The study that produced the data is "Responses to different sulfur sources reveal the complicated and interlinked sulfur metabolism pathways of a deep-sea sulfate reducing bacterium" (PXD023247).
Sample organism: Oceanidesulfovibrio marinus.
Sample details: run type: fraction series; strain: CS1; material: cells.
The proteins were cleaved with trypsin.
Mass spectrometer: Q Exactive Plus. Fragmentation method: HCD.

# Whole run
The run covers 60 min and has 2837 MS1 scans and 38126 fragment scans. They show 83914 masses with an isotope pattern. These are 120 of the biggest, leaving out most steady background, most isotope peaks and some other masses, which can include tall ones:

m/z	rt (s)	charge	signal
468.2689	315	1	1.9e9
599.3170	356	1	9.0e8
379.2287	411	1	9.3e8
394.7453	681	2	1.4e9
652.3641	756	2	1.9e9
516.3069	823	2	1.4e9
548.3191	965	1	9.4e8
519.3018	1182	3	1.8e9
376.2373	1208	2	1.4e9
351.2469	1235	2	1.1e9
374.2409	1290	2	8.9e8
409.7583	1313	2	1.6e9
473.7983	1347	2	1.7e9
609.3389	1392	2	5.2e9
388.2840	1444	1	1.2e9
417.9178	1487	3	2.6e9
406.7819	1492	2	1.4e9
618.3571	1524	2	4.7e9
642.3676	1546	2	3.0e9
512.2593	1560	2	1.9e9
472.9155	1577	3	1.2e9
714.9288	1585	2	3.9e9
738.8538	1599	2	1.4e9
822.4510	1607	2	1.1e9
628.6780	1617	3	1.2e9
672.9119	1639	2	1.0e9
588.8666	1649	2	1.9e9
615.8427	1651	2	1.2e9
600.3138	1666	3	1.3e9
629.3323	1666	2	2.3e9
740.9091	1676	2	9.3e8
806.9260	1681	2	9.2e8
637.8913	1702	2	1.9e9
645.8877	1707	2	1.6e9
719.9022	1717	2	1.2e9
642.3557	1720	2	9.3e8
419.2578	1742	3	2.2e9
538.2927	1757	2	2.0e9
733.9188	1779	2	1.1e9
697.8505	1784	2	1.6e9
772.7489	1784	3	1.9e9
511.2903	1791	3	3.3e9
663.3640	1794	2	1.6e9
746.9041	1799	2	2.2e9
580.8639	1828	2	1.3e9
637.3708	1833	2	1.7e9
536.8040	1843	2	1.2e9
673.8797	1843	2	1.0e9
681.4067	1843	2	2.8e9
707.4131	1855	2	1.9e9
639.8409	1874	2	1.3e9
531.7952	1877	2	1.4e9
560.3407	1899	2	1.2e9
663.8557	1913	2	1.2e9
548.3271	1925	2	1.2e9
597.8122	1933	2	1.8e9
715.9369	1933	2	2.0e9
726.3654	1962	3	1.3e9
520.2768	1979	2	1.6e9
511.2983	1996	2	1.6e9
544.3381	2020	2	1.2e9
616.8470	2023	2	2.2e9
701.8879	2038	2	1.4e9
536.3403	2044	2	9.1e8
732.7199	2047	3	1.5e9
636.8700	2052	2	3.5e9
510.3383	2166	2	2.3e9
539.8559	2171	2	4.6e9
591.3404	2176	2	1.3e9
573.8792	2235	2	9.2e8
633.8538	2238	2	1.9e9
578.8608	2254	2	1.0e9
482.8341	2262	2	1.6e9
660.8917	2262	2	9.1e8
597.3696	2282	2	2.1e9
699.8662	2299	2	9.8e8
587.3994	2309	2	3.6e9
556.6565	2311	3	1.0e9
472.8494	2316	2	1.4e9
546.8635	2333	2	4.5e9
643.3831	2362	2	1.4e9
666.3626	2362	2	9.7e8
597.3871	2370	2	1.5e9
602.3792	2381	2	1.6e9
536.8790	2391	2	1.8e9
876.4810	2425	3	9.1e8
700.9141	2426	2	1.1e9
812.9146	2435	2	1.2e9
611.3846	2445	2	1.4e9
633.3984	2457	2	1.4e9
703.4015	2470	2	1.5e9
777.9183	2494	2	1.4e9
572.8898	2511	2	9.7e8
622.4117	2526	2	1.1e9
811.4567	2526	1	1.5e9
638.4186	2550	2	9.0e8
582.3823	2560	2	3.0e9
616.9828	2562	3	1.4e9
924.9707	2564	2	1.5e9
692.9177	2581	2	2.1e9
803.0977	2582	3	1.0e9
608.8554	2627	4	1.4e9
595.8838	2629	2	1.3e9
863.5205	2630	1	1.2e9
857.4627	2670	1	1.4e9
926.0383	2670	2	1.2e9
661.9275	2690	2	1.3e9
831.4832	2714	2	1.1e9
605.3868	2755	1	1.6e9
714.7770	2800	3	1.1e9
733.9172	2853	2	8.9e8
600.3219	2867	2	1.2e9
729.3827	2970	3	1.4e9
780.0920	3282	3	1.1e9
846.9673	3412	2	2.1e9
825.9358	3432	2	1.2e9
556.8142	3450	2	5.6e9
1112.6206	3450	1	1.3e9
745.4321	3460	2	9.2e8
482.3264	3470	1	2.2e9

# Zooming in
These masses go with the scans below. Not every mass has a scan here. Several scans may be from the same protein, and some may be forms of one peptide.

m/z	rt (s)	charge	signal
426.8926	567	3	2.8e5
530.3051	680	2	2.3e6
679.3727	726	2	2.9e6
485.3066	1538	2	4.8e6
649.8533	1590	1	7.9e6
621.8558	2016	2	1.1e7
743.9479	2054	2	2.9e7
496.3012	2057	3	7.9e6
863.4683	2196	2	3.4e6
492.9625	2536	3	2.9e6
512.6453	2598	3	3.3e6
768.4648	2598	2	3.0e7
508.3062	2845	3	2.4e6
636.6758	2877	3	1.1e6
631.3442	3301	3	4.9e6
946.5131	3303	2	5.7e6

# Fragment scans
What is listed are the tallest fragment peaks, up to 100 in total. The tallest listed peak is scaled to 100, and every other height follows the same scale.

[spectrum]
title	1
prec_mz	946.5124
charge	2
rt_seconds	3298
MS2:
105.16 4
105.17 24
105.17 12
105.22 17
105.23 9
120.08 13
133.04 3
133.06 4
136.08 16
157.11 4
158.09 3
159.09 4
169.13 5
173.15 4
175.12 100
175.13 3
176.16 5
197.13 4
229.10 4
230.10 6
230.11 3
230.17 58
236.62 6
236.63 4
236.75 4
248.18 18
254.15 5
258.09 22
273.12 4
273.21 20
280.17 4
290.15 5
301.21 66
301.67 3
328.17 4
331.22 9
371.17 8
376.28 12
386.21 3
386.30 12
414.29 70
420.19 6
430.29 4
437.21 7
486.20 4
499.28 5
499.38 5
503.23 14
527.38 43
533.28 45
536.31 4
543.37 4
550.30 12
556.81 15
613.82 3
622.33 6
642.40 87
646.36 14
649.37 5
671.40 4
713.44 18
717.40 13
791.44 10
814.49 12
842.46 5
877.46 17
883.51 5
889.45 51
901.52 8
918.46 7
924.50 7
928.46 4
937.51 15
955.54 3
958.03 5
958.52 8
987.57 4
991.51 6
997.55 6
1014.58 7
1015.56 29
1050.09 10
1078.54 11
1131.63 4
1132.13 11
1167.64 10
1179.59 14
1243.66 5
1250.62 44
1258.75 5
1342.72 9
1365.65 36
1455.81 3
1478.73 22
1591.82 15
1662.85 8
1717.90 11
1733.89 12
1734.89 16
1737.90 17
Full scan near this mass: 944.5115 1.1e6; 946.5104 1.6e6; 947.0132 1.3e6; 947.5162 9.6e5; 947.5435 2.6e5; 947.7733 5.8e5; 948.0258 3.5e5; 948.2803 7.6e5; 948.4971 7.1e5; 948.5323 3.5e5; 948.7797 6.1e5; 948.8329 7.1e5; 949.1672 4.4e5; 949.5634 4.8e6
Best candidate: [+229.1629]-ALIDATSNPMVLFDR
How sure: 99%
Protein: histidine kinase (E8L03_12165, A0ABX6NGE1)
Fragment annotation:
m/z 175.12: y1 +R
m/z 290.15: y2 +D
m/z 437.21: y3 +F
m/z 550.30: y4 +L
m/z 649.37: y5 +V
m/z 877.46: y7 +PM
m/z 991.51: y8 +N
m/z 1078.54: y9 +S
m/z 1179.59: y10 +T
m/z 1250.62: y11 +A
m/z 1365.65: y12 +D
m/z 1478.73: y13 +I
m/z 1591.82: y14 +L
m/z 301.21: b1 +[+229.1629]-A
m/z 414.29: b2 +L
m/z 527.38: b3 +I
m/z 642.40: b4 +D
m/z 713.44: b5 +A
m/z 814.49: b6 +T
m/z 901.52: b7 +S
m/z 1015.56: b8 +N
m/z 1243.66: b10 +PM
m/z 1342.72: b11 +V
m/z 1455.81: b12 +L
m/z 1717.90: b14 +FD
m/z 157.11: y1-H2O
m/z 158.09: y1-NH3
m/z 273.12: y2-NH3
m/z 420.19: y3-NH3
m/z 533.28: y4-NH3
m/z 883.51: b7-H2O
m/z 997.55: b8-H2O
m/z 273.21: a1
m/z 386.30: a2
m/z 499.38: a3
m/z 987.57: a8
m/z 937.51: precursor-H2O²⁺
m/z 229.10: int. PM
m/z 328.17: int. PMV
m/z 120.08: immonium F
m/z 230.17: whole tag

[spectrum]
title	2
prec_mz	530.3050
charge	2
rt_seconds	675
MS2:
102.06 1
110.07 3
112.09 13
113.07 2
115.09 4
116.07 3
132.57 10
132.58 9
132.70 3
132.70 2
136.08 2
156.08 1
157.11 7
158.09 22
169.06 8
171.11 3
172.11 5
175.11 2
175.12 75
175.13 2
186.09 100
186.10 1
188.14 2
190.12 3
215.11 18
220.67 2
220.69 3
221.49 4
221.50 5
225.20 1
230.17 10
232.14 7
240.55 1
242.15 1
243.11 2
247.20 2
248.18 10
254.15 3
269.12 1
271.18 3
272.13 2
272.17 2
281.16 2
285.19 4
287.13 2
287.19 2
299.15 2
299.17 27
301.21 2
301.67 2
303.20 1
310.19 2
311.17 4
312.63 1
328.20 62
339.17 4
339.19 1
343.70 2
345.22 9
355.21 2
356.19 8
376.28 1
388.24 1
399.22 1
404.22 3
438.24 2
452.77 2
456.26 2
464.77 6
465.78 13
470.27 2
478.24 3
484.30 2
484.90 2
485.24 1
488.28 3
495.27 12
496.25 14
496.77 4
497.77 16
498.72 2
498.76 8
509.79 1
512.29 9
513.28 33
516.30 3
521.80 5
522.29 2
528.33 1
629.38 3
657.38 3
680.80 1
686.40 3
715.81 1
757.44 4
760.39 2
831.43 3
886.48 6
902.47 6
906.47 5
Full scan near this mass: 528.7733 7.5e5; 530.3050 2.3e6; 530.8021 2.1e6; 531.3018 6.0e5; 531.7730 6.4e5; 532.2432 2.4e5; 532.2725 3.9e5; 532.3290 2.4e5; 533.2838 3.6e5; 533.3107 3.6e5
Best candidate: unidentified

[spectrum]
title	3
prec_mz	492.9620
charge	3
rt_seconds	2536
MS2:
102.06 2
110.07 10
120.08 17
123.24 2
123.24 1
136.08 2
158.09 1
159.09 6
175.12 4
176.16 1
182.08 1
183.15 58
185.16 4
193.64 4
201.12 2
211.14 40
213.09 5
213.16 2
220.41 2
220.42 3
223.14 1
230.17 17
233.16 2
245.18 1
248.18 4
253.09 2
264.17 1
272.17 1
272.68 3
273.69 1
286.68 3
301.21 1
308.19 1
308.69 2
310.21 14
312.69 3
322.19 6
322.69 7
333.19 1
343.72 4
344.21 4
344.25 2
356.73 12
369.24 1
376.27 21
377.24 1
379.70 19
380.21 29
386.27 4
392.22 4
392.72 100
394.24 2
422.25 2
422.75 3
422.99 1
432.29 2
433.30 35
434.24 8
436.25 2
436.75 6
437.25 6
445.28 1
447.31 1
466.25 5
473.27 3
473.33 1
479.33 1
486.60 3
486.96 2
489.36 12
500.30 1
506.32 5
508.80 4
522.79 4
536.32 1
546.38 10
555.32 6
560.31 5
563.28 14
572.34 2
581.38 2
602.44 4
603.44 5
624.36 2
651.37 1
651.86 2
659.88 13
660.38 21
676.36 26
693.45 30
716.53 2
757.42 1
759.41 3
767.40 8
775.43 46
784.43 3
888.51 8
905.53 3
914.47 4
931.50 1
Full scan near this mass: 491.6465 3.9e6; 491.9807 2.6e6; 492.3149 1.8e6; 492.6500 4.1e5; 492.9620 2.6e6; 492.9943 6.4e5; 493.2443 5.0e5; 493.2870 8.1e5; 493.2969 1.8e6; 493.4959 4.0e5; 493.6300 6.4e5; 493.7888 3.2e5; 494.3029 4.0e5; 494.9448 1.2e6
Best candidate: [+229.1629]-RWPDFLGK[+229.1629]
How sure: 99%
Protein: GAF domain-containing protein (DQK91_06340, A0A6P1ZLT8)
Fragment annotation:
m/z 376.27: y1 +K[+229.1629]
m/z 433.30: y2 +G
m/z 546.38: y3 +L
m/z 273.69: y3²⁺
m/z 693.45: y4 +F
m/z 905.53: y6 +PD
m/z 386.27: b1 +[+229.1629]-R
m/z 193.64: b1²⁺
m/z 286.68: b2²⁺ +W
m/z 784.43: b4 +PD
m/z 392.72: b4²⁺
m/z 931.50: b5 +F
m/z 466.25: b5²⁺
m/z 522.79: b6²⁺ +L
m/z 555.32: b2-NH3
m/z 767.40: b4-NH3
m/z 914.47: b5-NH3
m/z 486.96: precursor-H2O³⁺
m/z 120.08: immonium F
m/z 159.09: immonium W
m/z 230.17: whole tag

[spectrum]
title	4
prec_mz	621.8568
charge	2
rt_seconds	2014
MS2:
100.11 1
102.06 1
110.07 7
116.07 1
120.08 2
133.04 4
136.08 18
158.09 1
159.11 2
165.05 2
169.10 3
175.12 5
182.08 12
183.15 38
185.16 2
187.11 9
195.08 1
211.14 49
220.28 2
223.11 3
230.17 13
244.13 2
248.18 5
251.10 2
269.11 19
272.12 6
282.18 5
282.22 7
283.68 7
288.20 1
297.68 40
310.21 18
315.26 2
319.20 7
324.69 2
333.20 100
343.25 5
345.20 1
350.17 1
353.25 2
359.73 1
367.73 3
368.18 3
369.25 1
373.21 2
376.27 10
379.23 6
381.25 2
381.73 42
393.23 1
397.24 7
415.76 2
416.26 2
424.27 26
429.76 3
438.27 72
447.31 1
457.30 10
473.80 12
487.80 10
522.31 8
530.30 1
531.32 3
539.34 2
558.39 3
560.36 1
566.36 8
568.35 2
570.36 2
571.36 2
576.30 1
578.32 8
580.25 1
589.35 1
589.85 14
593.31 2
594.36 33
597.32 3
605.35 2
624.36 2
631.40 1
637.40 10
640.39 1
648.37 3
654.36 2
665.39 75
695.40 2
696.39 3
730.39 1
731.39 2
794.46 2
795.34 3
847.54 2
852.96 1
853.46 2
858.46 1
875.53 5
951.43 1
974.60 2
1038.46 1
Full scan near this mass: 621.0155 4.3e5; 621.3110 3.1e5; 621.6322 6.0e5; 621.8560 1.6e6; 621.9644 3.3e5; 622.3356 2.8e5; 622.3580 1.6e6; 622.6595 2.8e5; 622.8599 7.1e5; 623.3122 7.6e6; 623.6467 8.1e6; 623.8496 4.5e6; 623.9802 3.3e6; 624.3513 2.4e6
Best candidate: [+229.1629]-LNHAPLVSY
How sure: 99%
Protein: Histidine kinase-, DNA gyrase B-, and HSP90-like ATPase (E8L03_11390, A0ABX6NH80)
Fragment annotation:
m/z 182.08: y1 +Y
m/z 269.11: y2 +S
m/z 368.18: y3 +V
m/z 578.32: y5 +PL
m/z 343.25: b1 +[+229.1629]-L
m/z 457.30: b2 +N
m/z 594.36: b3 +H
m/z 665.39: b4 +A
m/z 333.20: b4²⁺
m/z 381.73: b5²⁺ +P
m/z 875.53: b6 +L
m/z 438.27: b6²⁺
m/z 974.60: b7 +V
m/z 487.80: b7²⁺
m/z 531.32: b8²⁺ +S
m/z 251.10: y2-H2O
m/z 350.17: y3-H2O
m/z 648.37: b4-NH3
m/z 324.69: b4-NH3²⁺
m/z 373.21: b5-NH3²⁺
m/z 429.76: b6-NH3²⁺
m/z 522.31: b8-H2O²⁺
m/z 315.26: a1
m/z 566.36: a3
m/z 637.40: a4
m/z 847.54: a6
m/z 159.11: int. VS-CO
m/z 169.10: int. AP
m/z 183.15: int. PL-CO
m/z 187.11: int. VS
m/z 211.14: int. PL
m/z 282.18: int. APL
m/z 310.21: int. PLV
m/z 381.25: int. APLV
m/z 397.24: int. PLVS
m/z 110.07: immonium H
m/z 136.08: immonium Y
m/z 230.17: whole tag

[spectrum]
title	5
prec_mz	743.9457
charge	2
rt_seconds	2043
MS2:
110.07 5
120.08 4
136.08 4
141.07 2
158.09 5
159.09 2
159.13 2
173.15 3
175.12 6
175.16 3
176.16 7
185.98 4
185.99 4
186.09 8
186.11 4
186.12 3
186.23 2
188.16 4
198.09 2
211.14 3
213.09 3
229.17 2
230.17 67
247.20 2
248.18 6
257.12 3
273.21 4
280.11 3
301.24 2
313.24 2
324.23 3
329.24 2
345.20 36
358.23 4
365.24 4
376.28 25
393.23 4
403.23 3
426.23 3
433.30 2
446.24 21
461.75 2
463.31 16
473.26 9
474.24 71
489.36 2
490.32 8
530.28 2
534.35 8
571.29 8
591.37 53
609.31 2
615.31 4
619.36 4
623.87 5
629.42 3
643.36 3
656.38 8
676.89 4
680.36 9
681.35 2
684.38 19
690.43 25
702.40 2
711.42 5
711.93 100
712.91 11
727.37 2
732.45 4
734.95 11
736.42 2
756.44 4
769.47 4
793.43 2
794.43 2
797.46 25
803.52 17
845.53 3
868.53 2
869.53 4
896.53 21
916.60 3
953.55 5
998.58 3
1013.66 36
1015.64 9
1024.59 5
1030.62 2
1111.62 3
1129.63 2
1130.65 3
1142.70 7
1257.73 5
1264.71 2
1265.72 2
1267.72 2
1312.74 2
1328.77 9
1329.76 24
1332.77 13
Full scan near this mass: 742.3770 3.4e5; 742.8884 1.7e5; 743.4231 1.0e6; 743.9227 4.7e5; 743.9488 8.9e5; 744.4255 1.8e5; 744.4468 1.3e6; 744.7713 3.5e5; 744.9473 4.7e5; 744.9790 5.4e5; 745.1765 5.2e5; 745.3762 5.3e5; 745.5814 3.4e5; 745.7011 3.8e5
Best candidate: [+229.1629]-DEPILVGASK[+229.1629]
How sure: 99%
Protein: Histidine kinase-, DNA gyrase B-, and HSP90-like ATPase (E8L03_11390, A0ABX6NH80)
Fragment annotation:
m/z 376.28: y1 +K[+229.1629]
m/z 463.31: y2 +S
m/z 534.35: y3 +A
m/z 591.37: y4 +G
m/z 690.43: y5 +V
m/z 803.52: y6 +L
m/z 916.60: y7 +I
m/z 1013.66: y8 +P
m/z 1142.70: y9 +E
m/z 345.20: b1 +[+229.1629]-D
m/z 474.24: b2 +E
m/z 571.29: b3 +P
m/z 684.38: b4 +I
m/z 797.46: b5 +L
m/z 896.53: b6 +V
m/z 953.55: b7 +G
m/z 1024.59: b8 +A
m/z 1111.62: b9 +S
m/z 446.24: a2
m/z 656.38: a4
m/z 769.47: a5
m/z 868.53: a6
m/z 734.95: precursor-H2O²⁺
m/z 211.14: int. PI
m/z 324.23: int. PIL
m/z 230.17: whole tag

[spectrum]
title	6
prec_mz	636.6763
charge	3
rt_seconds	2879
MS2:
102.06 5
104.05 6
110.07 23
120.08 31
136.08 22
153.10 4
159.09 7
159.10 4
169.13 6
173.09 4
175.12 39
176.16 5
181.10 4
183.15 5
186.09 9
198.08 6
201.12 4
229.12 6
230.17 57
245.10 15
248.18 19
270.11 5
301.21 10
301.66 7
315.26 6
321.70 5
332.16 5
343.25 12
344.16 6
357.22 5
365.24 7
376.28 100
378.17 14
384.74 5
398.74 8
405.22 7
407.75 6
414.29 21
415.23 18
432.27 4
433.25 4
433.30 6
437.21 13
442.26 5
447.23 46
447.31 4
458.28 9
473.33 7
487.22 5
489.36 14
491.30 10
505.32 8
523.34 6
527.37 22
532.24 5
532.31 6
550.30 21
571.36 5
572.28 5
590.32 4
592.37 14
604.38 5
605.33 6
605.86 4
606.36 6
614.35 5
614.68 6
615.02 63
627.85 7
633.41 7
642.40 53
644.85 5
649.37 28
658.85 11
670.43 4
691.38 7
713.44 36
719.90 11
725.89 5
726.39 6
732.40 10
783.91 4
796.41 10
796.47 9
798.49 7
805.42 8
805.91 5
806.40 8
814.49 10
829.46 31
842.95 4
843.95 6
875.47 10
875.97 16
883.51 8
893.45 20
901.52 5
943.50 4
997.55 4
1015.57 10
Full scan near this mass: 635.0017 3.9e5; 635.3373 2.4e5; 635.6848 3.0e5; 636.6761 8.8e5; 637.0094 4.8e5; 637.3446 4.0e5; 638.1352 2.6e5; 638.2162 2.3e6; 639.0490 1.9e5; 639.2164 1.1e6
Against scan 1, this peptide measures about 16.00 Da heavier. The peaks in common include scan 1's b5, b6, b7, b8, y1, y3, y4 and y5. Shifted by that mass: scan 1's y7 to 893.45.
Best candidate: [+229.1629]-ALIDATSNPM[+15.9949]VLFDR
How sure: 99%
Protein: histidine kinase (E8L03_12165, A0ABX6NGE1)
Fragment annotation:
m/z 175.12: y1 +R
m/z 437.21: y3 +FD
m/z 550.30: y4 +L
m/z 649.37: y5 +V
m/z 796.41: y6 +M[+15.9949]
m/z 893.45: y7 +P
m/z 447.23: y7²⁺
m/z 301.21: b1 +[+229.1629]-A
m/z 414.29: b2 +L
m/z 527.37: b3 +I
m/z 642.40: b4 +D
m/z 713.44: b5 +A
m/z 814.49: b6 +T
m/z 901.52: b7 +S
m/z 1015.57: b8 +N
m/z 732.40: y6-CH4SO
m/z 829.46: y7-CH4SO
m/z 415.23: y7-CH4SO²⁺
m/z 943.50: y8-CH4SO
m/z 883.51: b7-H2O
m/z 997.55: b8-H2O
m/z 344.16: int. PM[+15.9949]V
m/z 104.05: immonium M
m/z 120.08: immonium F
m/z 230.17: whole tag

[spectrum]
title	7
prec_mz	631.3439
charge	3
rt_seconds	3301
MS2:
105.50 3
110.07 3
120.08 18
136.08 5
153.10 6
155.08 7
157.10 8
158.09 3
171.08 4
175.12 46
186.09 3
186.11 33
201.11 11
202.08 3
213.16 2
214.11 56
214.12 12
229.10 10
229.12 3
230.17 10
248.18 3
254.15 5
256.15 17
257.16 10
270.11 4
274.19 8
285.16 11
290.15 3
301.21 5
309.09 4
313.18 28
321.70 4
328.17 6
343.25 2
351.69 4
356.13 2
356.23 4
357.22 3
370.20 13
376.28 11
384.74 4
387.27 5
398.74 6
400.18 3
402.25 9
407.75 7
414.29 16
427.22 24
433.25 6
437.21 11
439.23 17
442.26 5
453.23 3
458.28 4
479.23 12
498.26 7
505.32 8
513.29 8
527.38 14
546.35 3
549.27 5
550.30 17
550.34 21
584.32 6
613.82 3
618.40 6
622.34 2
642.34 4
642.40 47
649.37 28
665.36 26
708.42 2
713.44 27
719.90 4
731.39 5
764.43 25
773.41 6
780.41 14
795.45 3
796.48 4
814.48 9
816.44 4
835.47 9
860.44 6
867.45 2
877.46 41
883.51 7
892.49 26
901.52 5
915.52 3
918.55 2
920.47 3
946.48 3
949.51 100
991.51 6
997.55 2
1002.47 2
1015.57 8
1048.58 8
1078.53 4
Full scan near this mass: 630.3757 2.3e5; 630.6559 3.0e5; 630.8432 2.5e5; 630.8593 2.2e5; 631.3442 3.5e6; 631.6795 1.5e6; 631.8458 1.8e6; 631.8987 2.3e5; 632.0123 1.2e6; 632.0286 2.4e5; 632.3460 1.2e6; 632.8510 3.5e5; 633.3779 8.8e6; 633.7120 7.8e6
The same neutral mass as scan 1, at another charge and at about the same time. Recurring here: scan 1's y1, y2, y3, y4, y5, y7, y8 and y9.
Best candidate: [+229.1629]-ALIDATSNPMVLFDR
How sure: 99%
Protein: histidine kinase (E8L03_12165, A0ABX6NGE1)
Fragment annotation:
m/z 175.12: y1 +R
m/z 290.15: y2 +D
m/z 437.21: y3 +F
m/z 550.30: y4 +L
m/z 649.37: y5 +V
m/z 780.41: y6 +M
m/z 877.46: y7 +P
m/z 439.23: y7²⁺
m/z 991.51: y8 +N
m/z 1078.53: y9 +S
m/z 301.21: b1 +[+229.1629]-A
m/z 414.29: b2 +L
m/z 527.38: b3 +I
m/z 642.40: b4 +D
m/z 713.44: b5 +A
m/z 814.48: b6 +T
m/z 901.52: b7 +S
m/z 1015.57: b8 +N
m/z 158.09: y1-NH3
m/z 860.44: y7-NH3
m/z 796.48: b6-H2O
m/z 883.51: b7-H2O
m/z 997.55: b8-H2O
m/z 328.17: int. PMV
m/z 400.18: int. TSNP
m/z 120.08: immonium F
m/z 230.17: whole tag

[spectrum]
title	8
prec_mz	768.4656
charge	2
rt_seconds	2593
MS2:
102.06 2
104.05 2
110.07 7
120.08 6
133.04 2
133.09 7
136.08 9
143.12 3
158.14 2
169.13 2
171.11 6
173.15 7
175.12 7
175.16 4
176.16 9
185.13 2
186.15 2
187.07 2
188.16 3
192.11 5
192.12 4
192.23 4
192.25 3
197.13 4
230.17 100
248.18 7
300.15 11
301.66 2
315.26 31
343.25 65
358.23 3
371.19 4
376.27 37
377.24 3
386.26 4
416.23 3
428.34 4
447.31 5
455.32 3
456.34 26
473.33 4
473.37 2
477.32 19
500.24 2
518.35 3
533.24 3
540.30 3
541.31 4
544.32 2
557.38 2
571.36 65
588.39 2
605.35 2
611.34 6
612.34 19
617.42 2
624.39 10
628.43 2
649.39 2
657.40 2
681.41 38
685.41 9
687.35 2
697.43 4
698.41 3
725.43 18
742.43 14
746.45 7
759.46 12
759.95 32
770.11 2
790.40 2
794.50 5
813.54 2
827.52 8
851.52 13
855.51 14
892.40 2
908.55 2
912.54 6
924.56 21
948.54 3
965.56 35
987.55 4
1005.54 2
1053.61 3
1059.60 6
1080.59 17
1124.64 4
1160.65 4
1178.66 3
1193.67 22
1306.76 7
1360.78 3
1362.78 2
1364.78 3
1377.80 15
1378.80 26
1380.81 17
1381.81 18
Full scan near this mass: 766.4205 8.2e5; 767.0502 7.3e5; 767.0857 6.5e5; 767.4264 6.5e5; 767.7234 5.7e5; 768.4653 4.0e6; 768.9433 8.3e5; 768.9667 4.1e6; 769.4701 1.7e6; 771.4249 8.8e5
Best candidate: [+229.1629]-IIDNGIGFTK[+229.1629]
How sure: 99%
Protein: Histidine kinase-, DNA gyrase B-, and HSP90-like ATPase (E8L03_11390, A0ABX6NH80)
Fragment annotation:
m/z 376.27: y1 +K[+229.1629]
m/z 477.32: y2 +T
m/z 624.39: y3 +F
m/z 681.41: y4 +G
m/z 794.50: y5 +I
m/z 851.52: y6 +G
m/z 965.56: y7 +N
m/z 1080.59: y8 +D
m/z 1193.67: y9 +I
m/z 343.25: b1 +[+229.1629]-I
m/z 456.34: b2 +I
m/z 571.36: b3 +D
m/z 685.41: b4 +N
m/z 742.43: b5 +G
m/z 855.51: b6 +I
m/z 912.54: b7 +G
m/z 1059.60: b8 +F
m/z 1160.65: b9 +T
m/z 948.54: y7-NH3
m/z 315.26: a1
m/z 428.34: a2
m/z 827.52: a6
m/z 759.46: precursor-H2O²⁺
m/z 759.95: precursor-NH3²⁺
m/z 143.12: int. GI-CO
m/z 171.11: int. GI
m/z 120.08: immonium F
m/z 230.17: whole tag

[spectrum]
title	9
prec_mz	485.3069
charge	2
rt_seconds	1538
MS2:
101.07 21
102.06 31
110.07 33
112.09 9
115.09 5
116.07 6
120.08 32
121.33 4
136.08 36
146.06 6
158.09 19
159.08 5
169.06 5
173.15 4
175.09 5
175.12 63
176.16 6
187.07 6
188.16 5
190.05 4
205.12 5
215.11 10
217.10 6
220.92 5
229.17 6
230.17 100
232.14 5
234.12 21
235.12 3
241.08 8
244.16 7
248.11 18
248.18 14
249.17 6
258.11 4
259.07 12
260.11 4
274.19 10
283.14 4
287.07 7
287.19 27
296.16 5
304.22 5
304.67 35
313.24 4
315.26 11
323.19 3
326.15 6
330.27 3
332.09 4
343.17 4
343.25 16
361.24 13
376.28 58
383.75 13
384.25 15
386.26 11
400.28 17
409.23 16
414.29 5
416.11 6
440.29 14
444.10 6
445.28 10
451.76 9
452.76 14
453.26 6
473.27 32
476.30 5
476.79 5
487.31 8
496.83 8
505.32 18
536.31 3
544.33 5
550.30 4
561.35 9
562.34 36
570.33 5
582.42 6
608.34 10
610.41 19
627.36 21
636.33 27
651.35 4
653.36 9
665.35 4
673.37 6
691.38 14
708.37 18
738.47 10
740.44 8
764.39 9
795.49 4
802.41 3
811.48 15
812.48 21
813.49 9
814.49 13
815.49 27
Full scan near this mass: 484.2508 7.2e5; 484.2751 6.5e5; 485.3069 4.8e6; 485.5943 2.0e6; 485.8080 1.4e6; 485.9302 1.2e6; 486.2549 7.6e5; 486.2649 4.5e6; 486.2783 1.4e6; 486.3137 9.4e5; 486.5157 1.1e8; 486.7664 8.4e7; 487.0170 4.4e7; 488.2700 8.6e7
Best candidate: [+229.1629]-LGPLQGR
How sure: 95%
Protein: histidine kinase (E8L03_12165, A0ABX6NGE1)
Fragment annotation:
m/z 175.12: y1 +R
m/z 232.14: y2 +G
m/z 570.33: y5 +PLQ
m/z 627.36: y6 +G
m/z 343.25: b1 +[+229.1629]-L
m/z 400.28: b2 +G
m/z 610.41: b4 +PL
m/z 738.47: b5 +Q
m/z 795.49: b6 +G
m/z 158.09: y1-NH3
m/z 215.11: y2-NH3
m/z 343.17: y3-NH3
m/z 315.26: a1
m/z 582.42: a4
m/z 476.30: precursor-H2O²⁺
m/z 476.79: precursor-NH3²⁺
m/z 101.07: immonium Q
m/z 112.09: immonium R-NH3
m/z 230.17: whole tag

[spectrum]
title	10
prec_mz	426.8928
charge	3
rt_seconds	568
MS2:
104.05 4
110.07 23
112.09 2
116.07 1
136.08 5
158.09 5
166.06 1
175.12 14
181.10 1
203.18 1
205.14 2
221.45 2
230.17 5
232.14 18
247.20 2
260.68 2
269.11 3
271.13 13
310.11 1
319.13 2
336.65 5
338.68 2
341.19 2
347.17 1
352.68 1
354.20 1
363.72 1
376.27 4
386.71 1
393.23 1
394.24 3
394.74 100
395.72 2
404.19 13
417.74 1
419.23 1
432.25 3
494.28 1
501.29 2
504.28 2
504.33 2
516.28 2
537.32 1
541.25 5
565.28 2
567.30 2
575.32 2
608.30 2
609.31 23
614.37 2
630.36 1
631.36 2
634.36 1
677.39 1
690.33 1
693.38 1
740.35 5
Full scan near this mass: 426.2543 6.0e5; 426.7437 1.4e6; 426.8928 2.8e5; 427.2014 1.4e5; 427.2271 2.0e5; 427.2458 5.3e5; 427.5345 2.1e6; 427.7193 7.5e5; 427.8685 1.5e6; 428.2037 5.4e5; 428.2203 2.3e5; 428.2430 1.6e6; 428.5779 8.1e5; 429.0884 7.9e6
Best candidate: [+229.1629]-SYSHASIER
How sure: 45%
Protein: Histidine kinase-, DNA gyrase B-, and HSP90-like ATPase (E8L03_11390, A0ABX6NH80), if the peptide is right
Fragment annotation:
m/z 175.12: y1 +R
m/z 504.28: y4 +SIE
m/z 575.32: y5 +A
m/z 567.30: b3 +[+229.1629]-SYS
m/z 352.68: b4²⁺ +H
m/z 158.09: y1-NH3
m/z 110.07: immonium H
m/z 112.09: immonium R-NH3
m/z 136.08: immonium Y
m/z 230.17: whole tag
Likely also present: [+229.1629]-YTDMHGDGR/3 at m/z 427.53, with y2 232.14, y3 347.17, y4 404.19, b2 494.28, y5 541.25, b3 609.31, b4 740.35

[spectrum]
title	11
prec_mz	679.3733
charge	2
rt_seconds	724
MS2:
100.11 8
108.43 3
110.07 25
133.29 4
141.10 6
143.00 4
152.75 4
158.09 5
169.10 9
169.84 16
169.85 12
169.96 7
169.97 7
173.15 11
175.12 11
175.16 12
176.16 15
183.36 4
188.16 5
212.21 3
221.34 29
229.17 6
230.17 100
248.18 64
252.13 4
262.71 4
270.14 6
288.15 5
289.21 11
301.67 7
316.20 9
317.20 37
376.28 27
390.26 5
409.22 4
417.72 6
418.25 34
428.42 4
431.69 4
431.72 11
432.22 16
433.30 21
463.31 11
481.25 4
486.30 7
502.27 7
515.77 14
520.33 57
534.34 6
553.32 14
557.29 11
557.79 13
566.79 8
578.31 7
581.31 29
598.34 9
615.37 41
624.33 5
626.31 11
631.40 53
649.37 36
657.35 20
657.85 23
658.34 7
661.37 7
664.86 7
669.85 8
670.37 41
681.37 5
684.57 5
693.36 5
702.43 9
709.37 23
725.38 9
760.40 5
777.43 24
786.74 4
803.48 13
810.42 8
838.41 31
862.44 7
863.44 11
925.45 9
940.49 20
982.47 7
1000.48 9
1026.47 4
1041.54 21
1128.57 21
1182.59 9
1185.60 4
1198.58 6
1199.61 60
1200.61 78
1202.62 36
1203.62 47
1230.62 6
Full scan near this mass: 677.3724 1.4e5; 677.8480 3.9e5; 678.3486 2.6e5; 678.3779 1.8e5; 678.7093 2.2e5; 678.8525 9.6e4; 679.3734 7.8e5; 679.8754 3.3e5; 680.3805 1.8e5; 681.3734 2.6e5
Best candidate: [+229.1629]-STYQESGK[+229.1629]
How sure: 99%
Protein: Histidine kinase-, DNA gyrase B-, and HSP90-like ATPase (E8L03_11390, A0ABX6NH80)
Fragment annotation:
m/z 376.28: y1 +K[+229.1629]
m/z 433.30: y2 +G
m/z 520.33: y3 +S
m/z 649.37: y4 +E
m/z 777.43: y5 +Q
m/z 940.49: y6 +Y
m/z 1041.54: y7 +T
m/z 317.20: b1 +[+229.1629]-S
m/z 418.25: b2 +T
m/z 581.31: b3 +Y
m/z 709.37: b4 +Q
m/z 838.41: b5 +E
m/z 925.45: b6 +S
m/z 982.47: b7 +G
m/z 760.40: y5-NH3
m/z 289.21: a1
m/z 390.26: a2
m/z 553.32: a3
m/z 810.42: a5
m/z 670.37: precursor-H2O²⁺
m/z 230.17: whole tag

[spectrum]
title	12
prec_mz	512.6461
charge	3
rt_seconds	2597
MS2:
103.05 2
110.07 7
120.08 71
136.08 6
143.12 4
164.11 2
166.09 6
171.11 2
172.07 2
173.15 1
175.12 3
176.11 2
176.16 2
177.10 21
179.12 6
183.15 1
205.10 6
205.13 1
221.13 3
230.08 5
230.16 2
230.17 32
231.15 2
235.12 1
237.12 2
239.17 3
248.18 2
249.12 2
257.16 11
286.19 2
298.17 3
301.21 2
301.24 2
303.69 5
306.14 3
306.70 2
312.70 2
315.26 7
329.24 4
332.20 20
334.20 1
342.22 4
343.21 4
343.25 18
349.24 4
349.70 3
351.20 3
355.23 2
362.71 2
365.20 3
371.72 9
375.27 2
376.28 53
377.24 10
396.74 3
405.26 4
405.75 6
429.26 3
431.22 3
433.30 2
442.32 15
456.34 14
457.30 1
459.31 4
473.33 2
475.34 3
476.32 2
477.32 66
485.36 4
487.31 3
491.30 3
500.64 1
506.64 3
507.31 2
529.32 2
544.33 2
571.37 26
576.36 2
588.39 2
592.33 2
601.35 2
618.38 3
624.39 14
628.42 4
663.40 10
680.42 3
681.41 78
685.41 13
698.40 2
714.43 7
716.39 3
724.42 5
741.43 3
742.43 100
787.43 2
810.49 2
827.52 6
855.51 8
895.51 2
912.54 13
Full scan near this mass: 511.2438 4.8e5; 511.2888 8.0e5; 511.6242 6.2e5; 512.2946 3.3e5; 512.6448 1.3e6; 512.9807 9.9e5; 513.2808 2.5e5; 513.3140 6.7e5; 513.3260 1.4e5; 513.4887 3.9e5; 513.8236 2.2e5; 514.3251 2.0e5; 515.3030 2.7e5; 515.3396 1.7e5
Same neutral mass as scan 8, at another charge and at about the same time. The peaks in common include that scan's b4, b5, b6, b7, y1, y2, y3 and y4.
Best candidate: [+229.1629]-IIDNGIGFTK[+229.1629]
How sure: 99%
Protein: Histidine kinase-, DNA gyrase B-, and HSP90-like ATPase (E8L03_11390, A0ABX6NH80)
Fragment annotation:
m/z 376.28: y1 +K[+229.1629]
m/z 477.32: y2 +T
m/z 239.17: y2²⁺
m/z 624.39: y3 +F
m/z 312.70: y3²⁺
m/z 681.41: y4 +G
m/z 343.25: b1 +[+229.1629]-I
m/z 456.34: b2 +I
m/z 571.37: b3 +D
m/z 685.41: b4 +N
m/z 742.43: b5 +G
m/z 855.51: b6 +I
m/z 912.54: b7 +G
m/z 459.31: y2-H2O
m/z 230.16: y2-H2O²⁺
m/z 303.69: y3-H2O²⁺
m/z 663.40: y4-H2O
m/z 332.20: y4-H2O²⁺
m/z 724.42: b5-H2O
m/z 895.51: b7-NH3
m/z 315.26: a1
m/z 714.43: a5
m/z 827.52: a6
m/z 506.64: precursor-H2O³⁺
m/z 143.12: int. GI-CO
m/z 171.11: int. GI
m/z 172.07: int. NG
m/z 177.10: int. GF-CO
m/z 205.10: int. GF
m/z 221.13: int. FT-CO
m/z 230.08: int. DN
m/z 249.12: int. FT
m/z 306.14: int. GFT
m/z 120.08: immonium F
m/z 230.17: whole tag

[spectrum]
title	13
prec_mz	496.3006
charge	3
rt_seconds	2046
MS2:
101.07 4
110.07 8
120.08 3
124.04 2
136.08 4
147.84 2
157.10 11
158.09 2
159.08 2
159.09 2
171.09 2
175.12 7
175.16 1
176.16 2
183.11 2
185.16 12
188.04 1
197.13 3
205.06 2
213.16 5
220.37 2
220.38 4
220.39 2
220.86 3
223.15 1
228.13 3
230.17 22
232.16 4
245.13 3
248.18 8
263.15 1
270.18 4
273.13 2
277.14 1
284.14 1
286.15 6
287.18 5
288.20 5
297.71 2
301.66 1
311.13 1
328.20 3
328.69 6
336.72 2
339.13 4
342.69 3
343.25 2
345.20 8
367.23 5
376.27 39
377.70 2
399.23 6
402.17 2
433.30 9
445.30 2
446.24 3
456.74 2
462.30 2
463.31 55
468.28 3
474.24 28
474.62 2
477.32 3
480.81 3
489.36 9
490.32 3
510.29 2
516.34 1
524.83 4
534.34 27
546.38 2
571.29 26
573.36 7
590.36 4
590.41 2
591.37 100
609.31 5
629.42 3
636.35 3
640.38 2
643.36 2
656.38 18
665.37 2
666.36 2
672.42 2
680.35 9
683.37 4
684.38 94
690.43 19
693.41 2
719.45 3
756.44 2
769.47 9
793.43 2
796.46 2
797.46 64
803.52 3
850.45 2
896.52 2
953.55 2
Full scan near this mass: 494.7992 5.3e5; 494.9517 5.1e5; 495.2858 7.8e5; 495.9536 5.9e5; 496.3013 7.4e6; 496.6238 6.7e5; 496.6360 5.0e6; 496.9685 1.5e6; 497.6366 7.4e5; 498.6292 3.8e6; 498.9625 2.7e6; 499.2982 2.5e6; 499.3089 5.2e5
The same neutral mass as scan 5, in a different charge state and at about the same time. Recurring here: scan 5's b6, b7, y1, y2, y3, y4, y5 and y6.
Best candidate: [+229.1629]-DEPILVGASK[+229.1629]
How sure: 99%
Protein: Histidine kinase-, DNA gyrase B-, and HSP90-like ATPase (E8L03_11390, A0ABX6NH80)
Fragment annotation:
m/z 376.27: y1 +K[+229.1629]
m/z 463.31: y2 +S
m/z 232.16: y2²⁺
m/z 534.34: y3 +A
m/z 591.37: y4 +G
m/z 690.43: y5 +V
m/z 803.52: y6 +L
m/z 345.20: b1 +[+229.1629]-D
m/z 474.24: b2 +E
m/z 571.29: b3 +P
m/z 684.38: b4 +I
m/z 797.46: b5 +L
m/z 896.52: b6 +V
m/z 953.55: b7 +G
m/z 445.30: y2-H2O
m/z 223.15: y2-H2O²⁺
m/z 516.34: y3-H2O
m/z 573.36: y4-H2O
m/z 287.18: y4-H2O²⁺
m/z 672.42: y5-H2O
m/z 336.72: y5-H2O²⁺
m/z 666.36: b4-H2O
m/z 446.24: a2
m/z 656.38: a4
m/z 769.47: a5
m/z 157.10: int. VG
m/z 159.08: int. AS
m/z 185.16: int. LV-CO
m/z 213.16: int. LV
m/z 228.13: int. VGA
m/z 270.18: int. LVG
m/z 230.17: whole tag

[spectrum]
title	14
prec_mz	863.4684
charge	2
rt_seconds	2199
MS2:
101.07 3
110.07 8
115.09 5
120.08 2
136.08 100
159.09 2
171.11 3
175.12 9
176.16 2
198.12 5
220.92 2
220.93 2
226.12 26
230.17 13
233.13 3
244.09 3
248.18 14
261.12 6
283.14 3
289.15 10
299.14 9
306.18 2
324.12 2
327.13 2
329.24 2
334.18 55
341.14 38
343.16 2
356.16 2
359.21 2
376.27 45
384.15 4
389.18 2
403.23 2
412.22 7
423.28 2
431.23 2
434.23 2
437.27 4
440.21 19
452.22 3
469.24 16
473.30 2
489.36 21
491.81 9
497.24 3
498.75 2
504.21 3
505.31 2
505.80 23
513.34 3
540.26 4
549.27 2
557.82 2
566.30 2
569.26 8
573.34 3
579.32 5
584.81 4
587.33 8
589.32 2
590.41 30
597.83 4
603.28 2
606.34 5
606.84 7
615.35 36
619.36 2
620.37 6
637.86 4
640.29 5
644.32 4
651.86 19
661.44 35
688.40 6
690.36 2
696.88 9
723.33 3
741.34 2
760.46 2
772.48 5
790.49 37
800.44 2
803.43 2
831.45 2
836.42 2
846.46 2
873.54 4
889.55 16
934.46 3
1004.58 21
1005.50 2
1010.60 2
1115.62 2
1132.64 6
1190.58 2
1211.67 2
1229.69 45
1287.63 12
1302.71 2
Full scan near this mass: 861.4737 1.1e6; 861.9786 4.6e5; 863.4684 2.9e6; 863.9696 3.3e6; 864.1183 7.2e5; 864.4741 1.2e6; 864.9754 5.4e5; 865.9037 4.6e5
Best candidate: LGYYPQDVEATIK[+229.1629]
How sure: 99%
Protein: GAF domain-containing protein (DQK91_06340, A0A6P1ZLT8)
Fragment annotation:
m/z 376.27: y1 +K[+229.1629]
m/z 489.36: y2 +I
m/z 590.41: y3 +T
m/z 661.44: y4 +A
m/z 790.49: y5 +E
m/z 889.55: y6 +V
m/z 1004.58: y7 +D
m/z 1132.64: y8 +Q
m/z 1229.69: y9 +P
m/z 615.35: y9²⁺
m/z 696.88: y10²⁺ +Y
m/z 171.11: b2 +LG
m/z 334.18: b3 +Y
m/z 497.24: b4 +Y
m/z 772.48: y5-H2O
m/z 1115.62: y8-NH3
m/z 557.82: y8-H2O²⁺
m/z 1211.67: y9-H2O
m/z 606.34: y9-H2O²⁺
m/z 606.84: y9-NH3²⁺
m/z 306.18: a3
m/z 469.24: a4
m/z 198.12: int. PQ-CO
m/z 226.12: int. PQ
m/z 233.13: int. YP-CO
m/z 244.09: int. QD
m/z 261.12: int. YP
m/z 299.14: int. YY-CO
m/z 327.13: int. YY
m/z 341.14: int. PQD
m/z 343.16: int. QDV
m/z 384.15: int. GYY
m/z 389.18: int. YPQ
m/z 440.21: int. PQDV
m/z 504.21: int. YPQD
m/z 569.26: int. PQDVE
m/z 640.29: int. PQDVEA
m/z 101.07: immonium Q
m/z 136.08: immonium Y
m/z 230.17: whole tag

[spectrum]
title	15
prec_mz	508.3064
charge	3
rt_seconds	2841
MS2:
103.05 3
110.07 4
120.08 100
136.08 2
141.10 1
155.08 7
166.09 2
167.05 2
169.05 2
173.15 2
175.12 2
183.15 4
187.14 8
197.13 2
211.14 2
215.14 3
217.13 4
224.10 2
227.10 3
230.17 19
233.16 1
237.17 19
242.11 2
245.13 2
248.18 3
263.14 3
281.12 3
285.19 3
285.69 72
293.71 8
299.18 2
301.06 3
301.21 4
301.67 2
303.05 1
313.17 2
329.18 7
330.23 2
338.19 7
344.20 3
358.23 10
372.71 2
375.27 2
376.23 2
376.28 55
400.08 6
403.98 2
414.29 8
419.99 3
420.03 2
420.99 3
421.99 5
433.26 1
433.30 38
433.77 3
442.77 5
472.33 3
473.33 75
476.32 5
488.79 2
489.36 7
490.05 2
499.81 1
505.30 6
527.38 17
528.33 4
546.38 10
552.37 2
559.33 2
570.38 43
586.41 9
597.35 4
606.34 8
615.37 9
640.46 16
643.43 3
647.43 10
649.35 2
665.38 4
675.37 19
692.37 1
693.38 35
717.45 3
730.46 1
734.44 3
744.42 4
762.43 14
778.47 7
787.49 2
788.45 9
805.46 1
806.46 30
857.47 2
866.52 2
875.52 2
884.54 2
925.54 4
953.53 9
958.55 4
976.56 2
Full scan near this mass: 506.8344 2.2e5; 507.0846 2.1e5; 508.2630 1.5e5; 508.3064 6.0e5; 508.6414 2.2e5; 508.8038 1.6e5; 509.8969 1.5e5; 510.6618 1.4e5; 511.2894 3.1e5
Best candidate: [+229.1629]-QFTSLFPPK[+229.1629]
How sure: 99%
Protein: histidine kinase (E8L03_12165, A0ABX6NGE1)
Fragment annotation:
m/z 376.28: y1 +K[+229.1629]
m/z 473.33: y2 +P
m/z 237.17: y2²⁺
m/z 570.38: y3 +P
m/z 285.69: y3²⁺
m/z 717.45: y4 +F
m/z 358.23: b1 +[+229.1629]-Q
m/z 505.30: b2 +F
m/z 606.34: b3 +T
m/z 693.38: b4 +S
m/z 806.46: b5 +L
m/z 953.53: b6 +F
m/z 552.37: y3-H2O
m/z 675.37: b4-H2O
m/z 788.45: b5-H2O
m/z 330.23: a1
m/z 665.38: a4
m/z 778.47: a5
m/z 925.54: a6
m/z 217.13: int. FP-CO
m/z 245.13: int. FP
m/z 120.08: immonium F
m/z 230.17: whole tag

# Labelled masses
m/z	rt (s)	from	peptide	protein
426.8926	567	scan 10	[+229.1629]-SYSHASIER (only a guess)	Histidine kinase-, DNA gyrase B-, and HSP90-like ATPase (A0ABX6NH80), if the peptide is right
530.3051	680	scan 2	unlabelled	-
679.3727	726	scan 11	[+229.1629]-STYQESGK[+229.1629]	Histidine kinase-, DNA gyrase B-, and HSP90-like ATPase (A0ABX6NH80)
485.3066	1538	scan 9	[+229.1629]-LGPLQGR	histidine kinase (A0ABX6NGE1)
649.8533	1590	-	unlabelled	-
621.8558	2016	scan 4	[+229.1629]-LNHAPLVSY	Histidine kinase-, DNA gyrase B-, and HSP90-like ATPase (A0ABX6NH80)
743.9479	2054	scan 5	[+229.1629]-DEPILVGASK[+229.1629]	Histidine kinase-, DNA gyrase B-, and HSP90-like ATPase (A0ABX6NH80)
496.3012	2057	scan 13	[+229.1629]-DEPILVGASK[+229.1629]	Histidine kinase-, DNA gyrase B-, and HSP90-like ATPase (A0ABX6NH80)
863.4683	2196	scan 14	LGYYPQDVEATIK[+229.1629]	GAF domain-containing protein (A0A6P1ZLT8)
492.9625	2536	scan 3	[+229.1629]-RWPDFLGK[+229.1629]	GAF domain-containing protein (A0A6P1ZLT8)
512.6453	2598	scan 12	[+229.1629]-IIDNGIGFTK[+229.1629]	Histidine kinase-, DNA gyrase B-, and HSP90-like ATPase (A0ABX6NH80)
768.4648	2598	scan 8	[+229.1629]-IIDNGIGFTK[+229.1629]	Histidine kinase-, DNA gyrase B-, and HSP90-like ATPase (A0ABX6NH80)
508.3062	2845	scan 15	[+229.1629]-QFTSLFPPK[+229.1629]	histidine kinase (A0ABX6NGE1)
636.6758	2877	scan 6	[+229.1629]-ALIDATSNPM[+15.9949]VLFDR	histidine kinase (A0ABX6NGE1)
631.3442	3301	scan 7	[+229.1629]-ALIDATSNPMVLFDR	histidine kinase (A0ABX6NGE1)
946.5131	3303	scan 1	[+229.1629]-ALIDATSNPMVLFDR	histidine kinase (A0ABX6NGE1)

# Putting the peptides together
- Scans 1, 6, 7, 9 and 15: 3 peptides of histidine kinase (E8L03_12165, A0ABX6NGE1). These scans cover residues 149-163, 302-308 and 579-587 of its 1034 residues.
- Scans 3 and 14: 2 peptides of GAF domain-containing protein (DQK91_06340, A0A6P1ZLT8). These scans cover residues 82-94 and 168-175 of its 343 residues.
- Scans 4, 5, 8, 11, 12 and 13: 4 peptides of Histidine kinase-, DNA gyrase B-, and HSP90-like ATPase (E8L03_11390, A0ABX6NH80). These scans cover residues 73-82, 121-128, 221-230 and 427-435 of its 656 residues. Scan 10 may belong here too.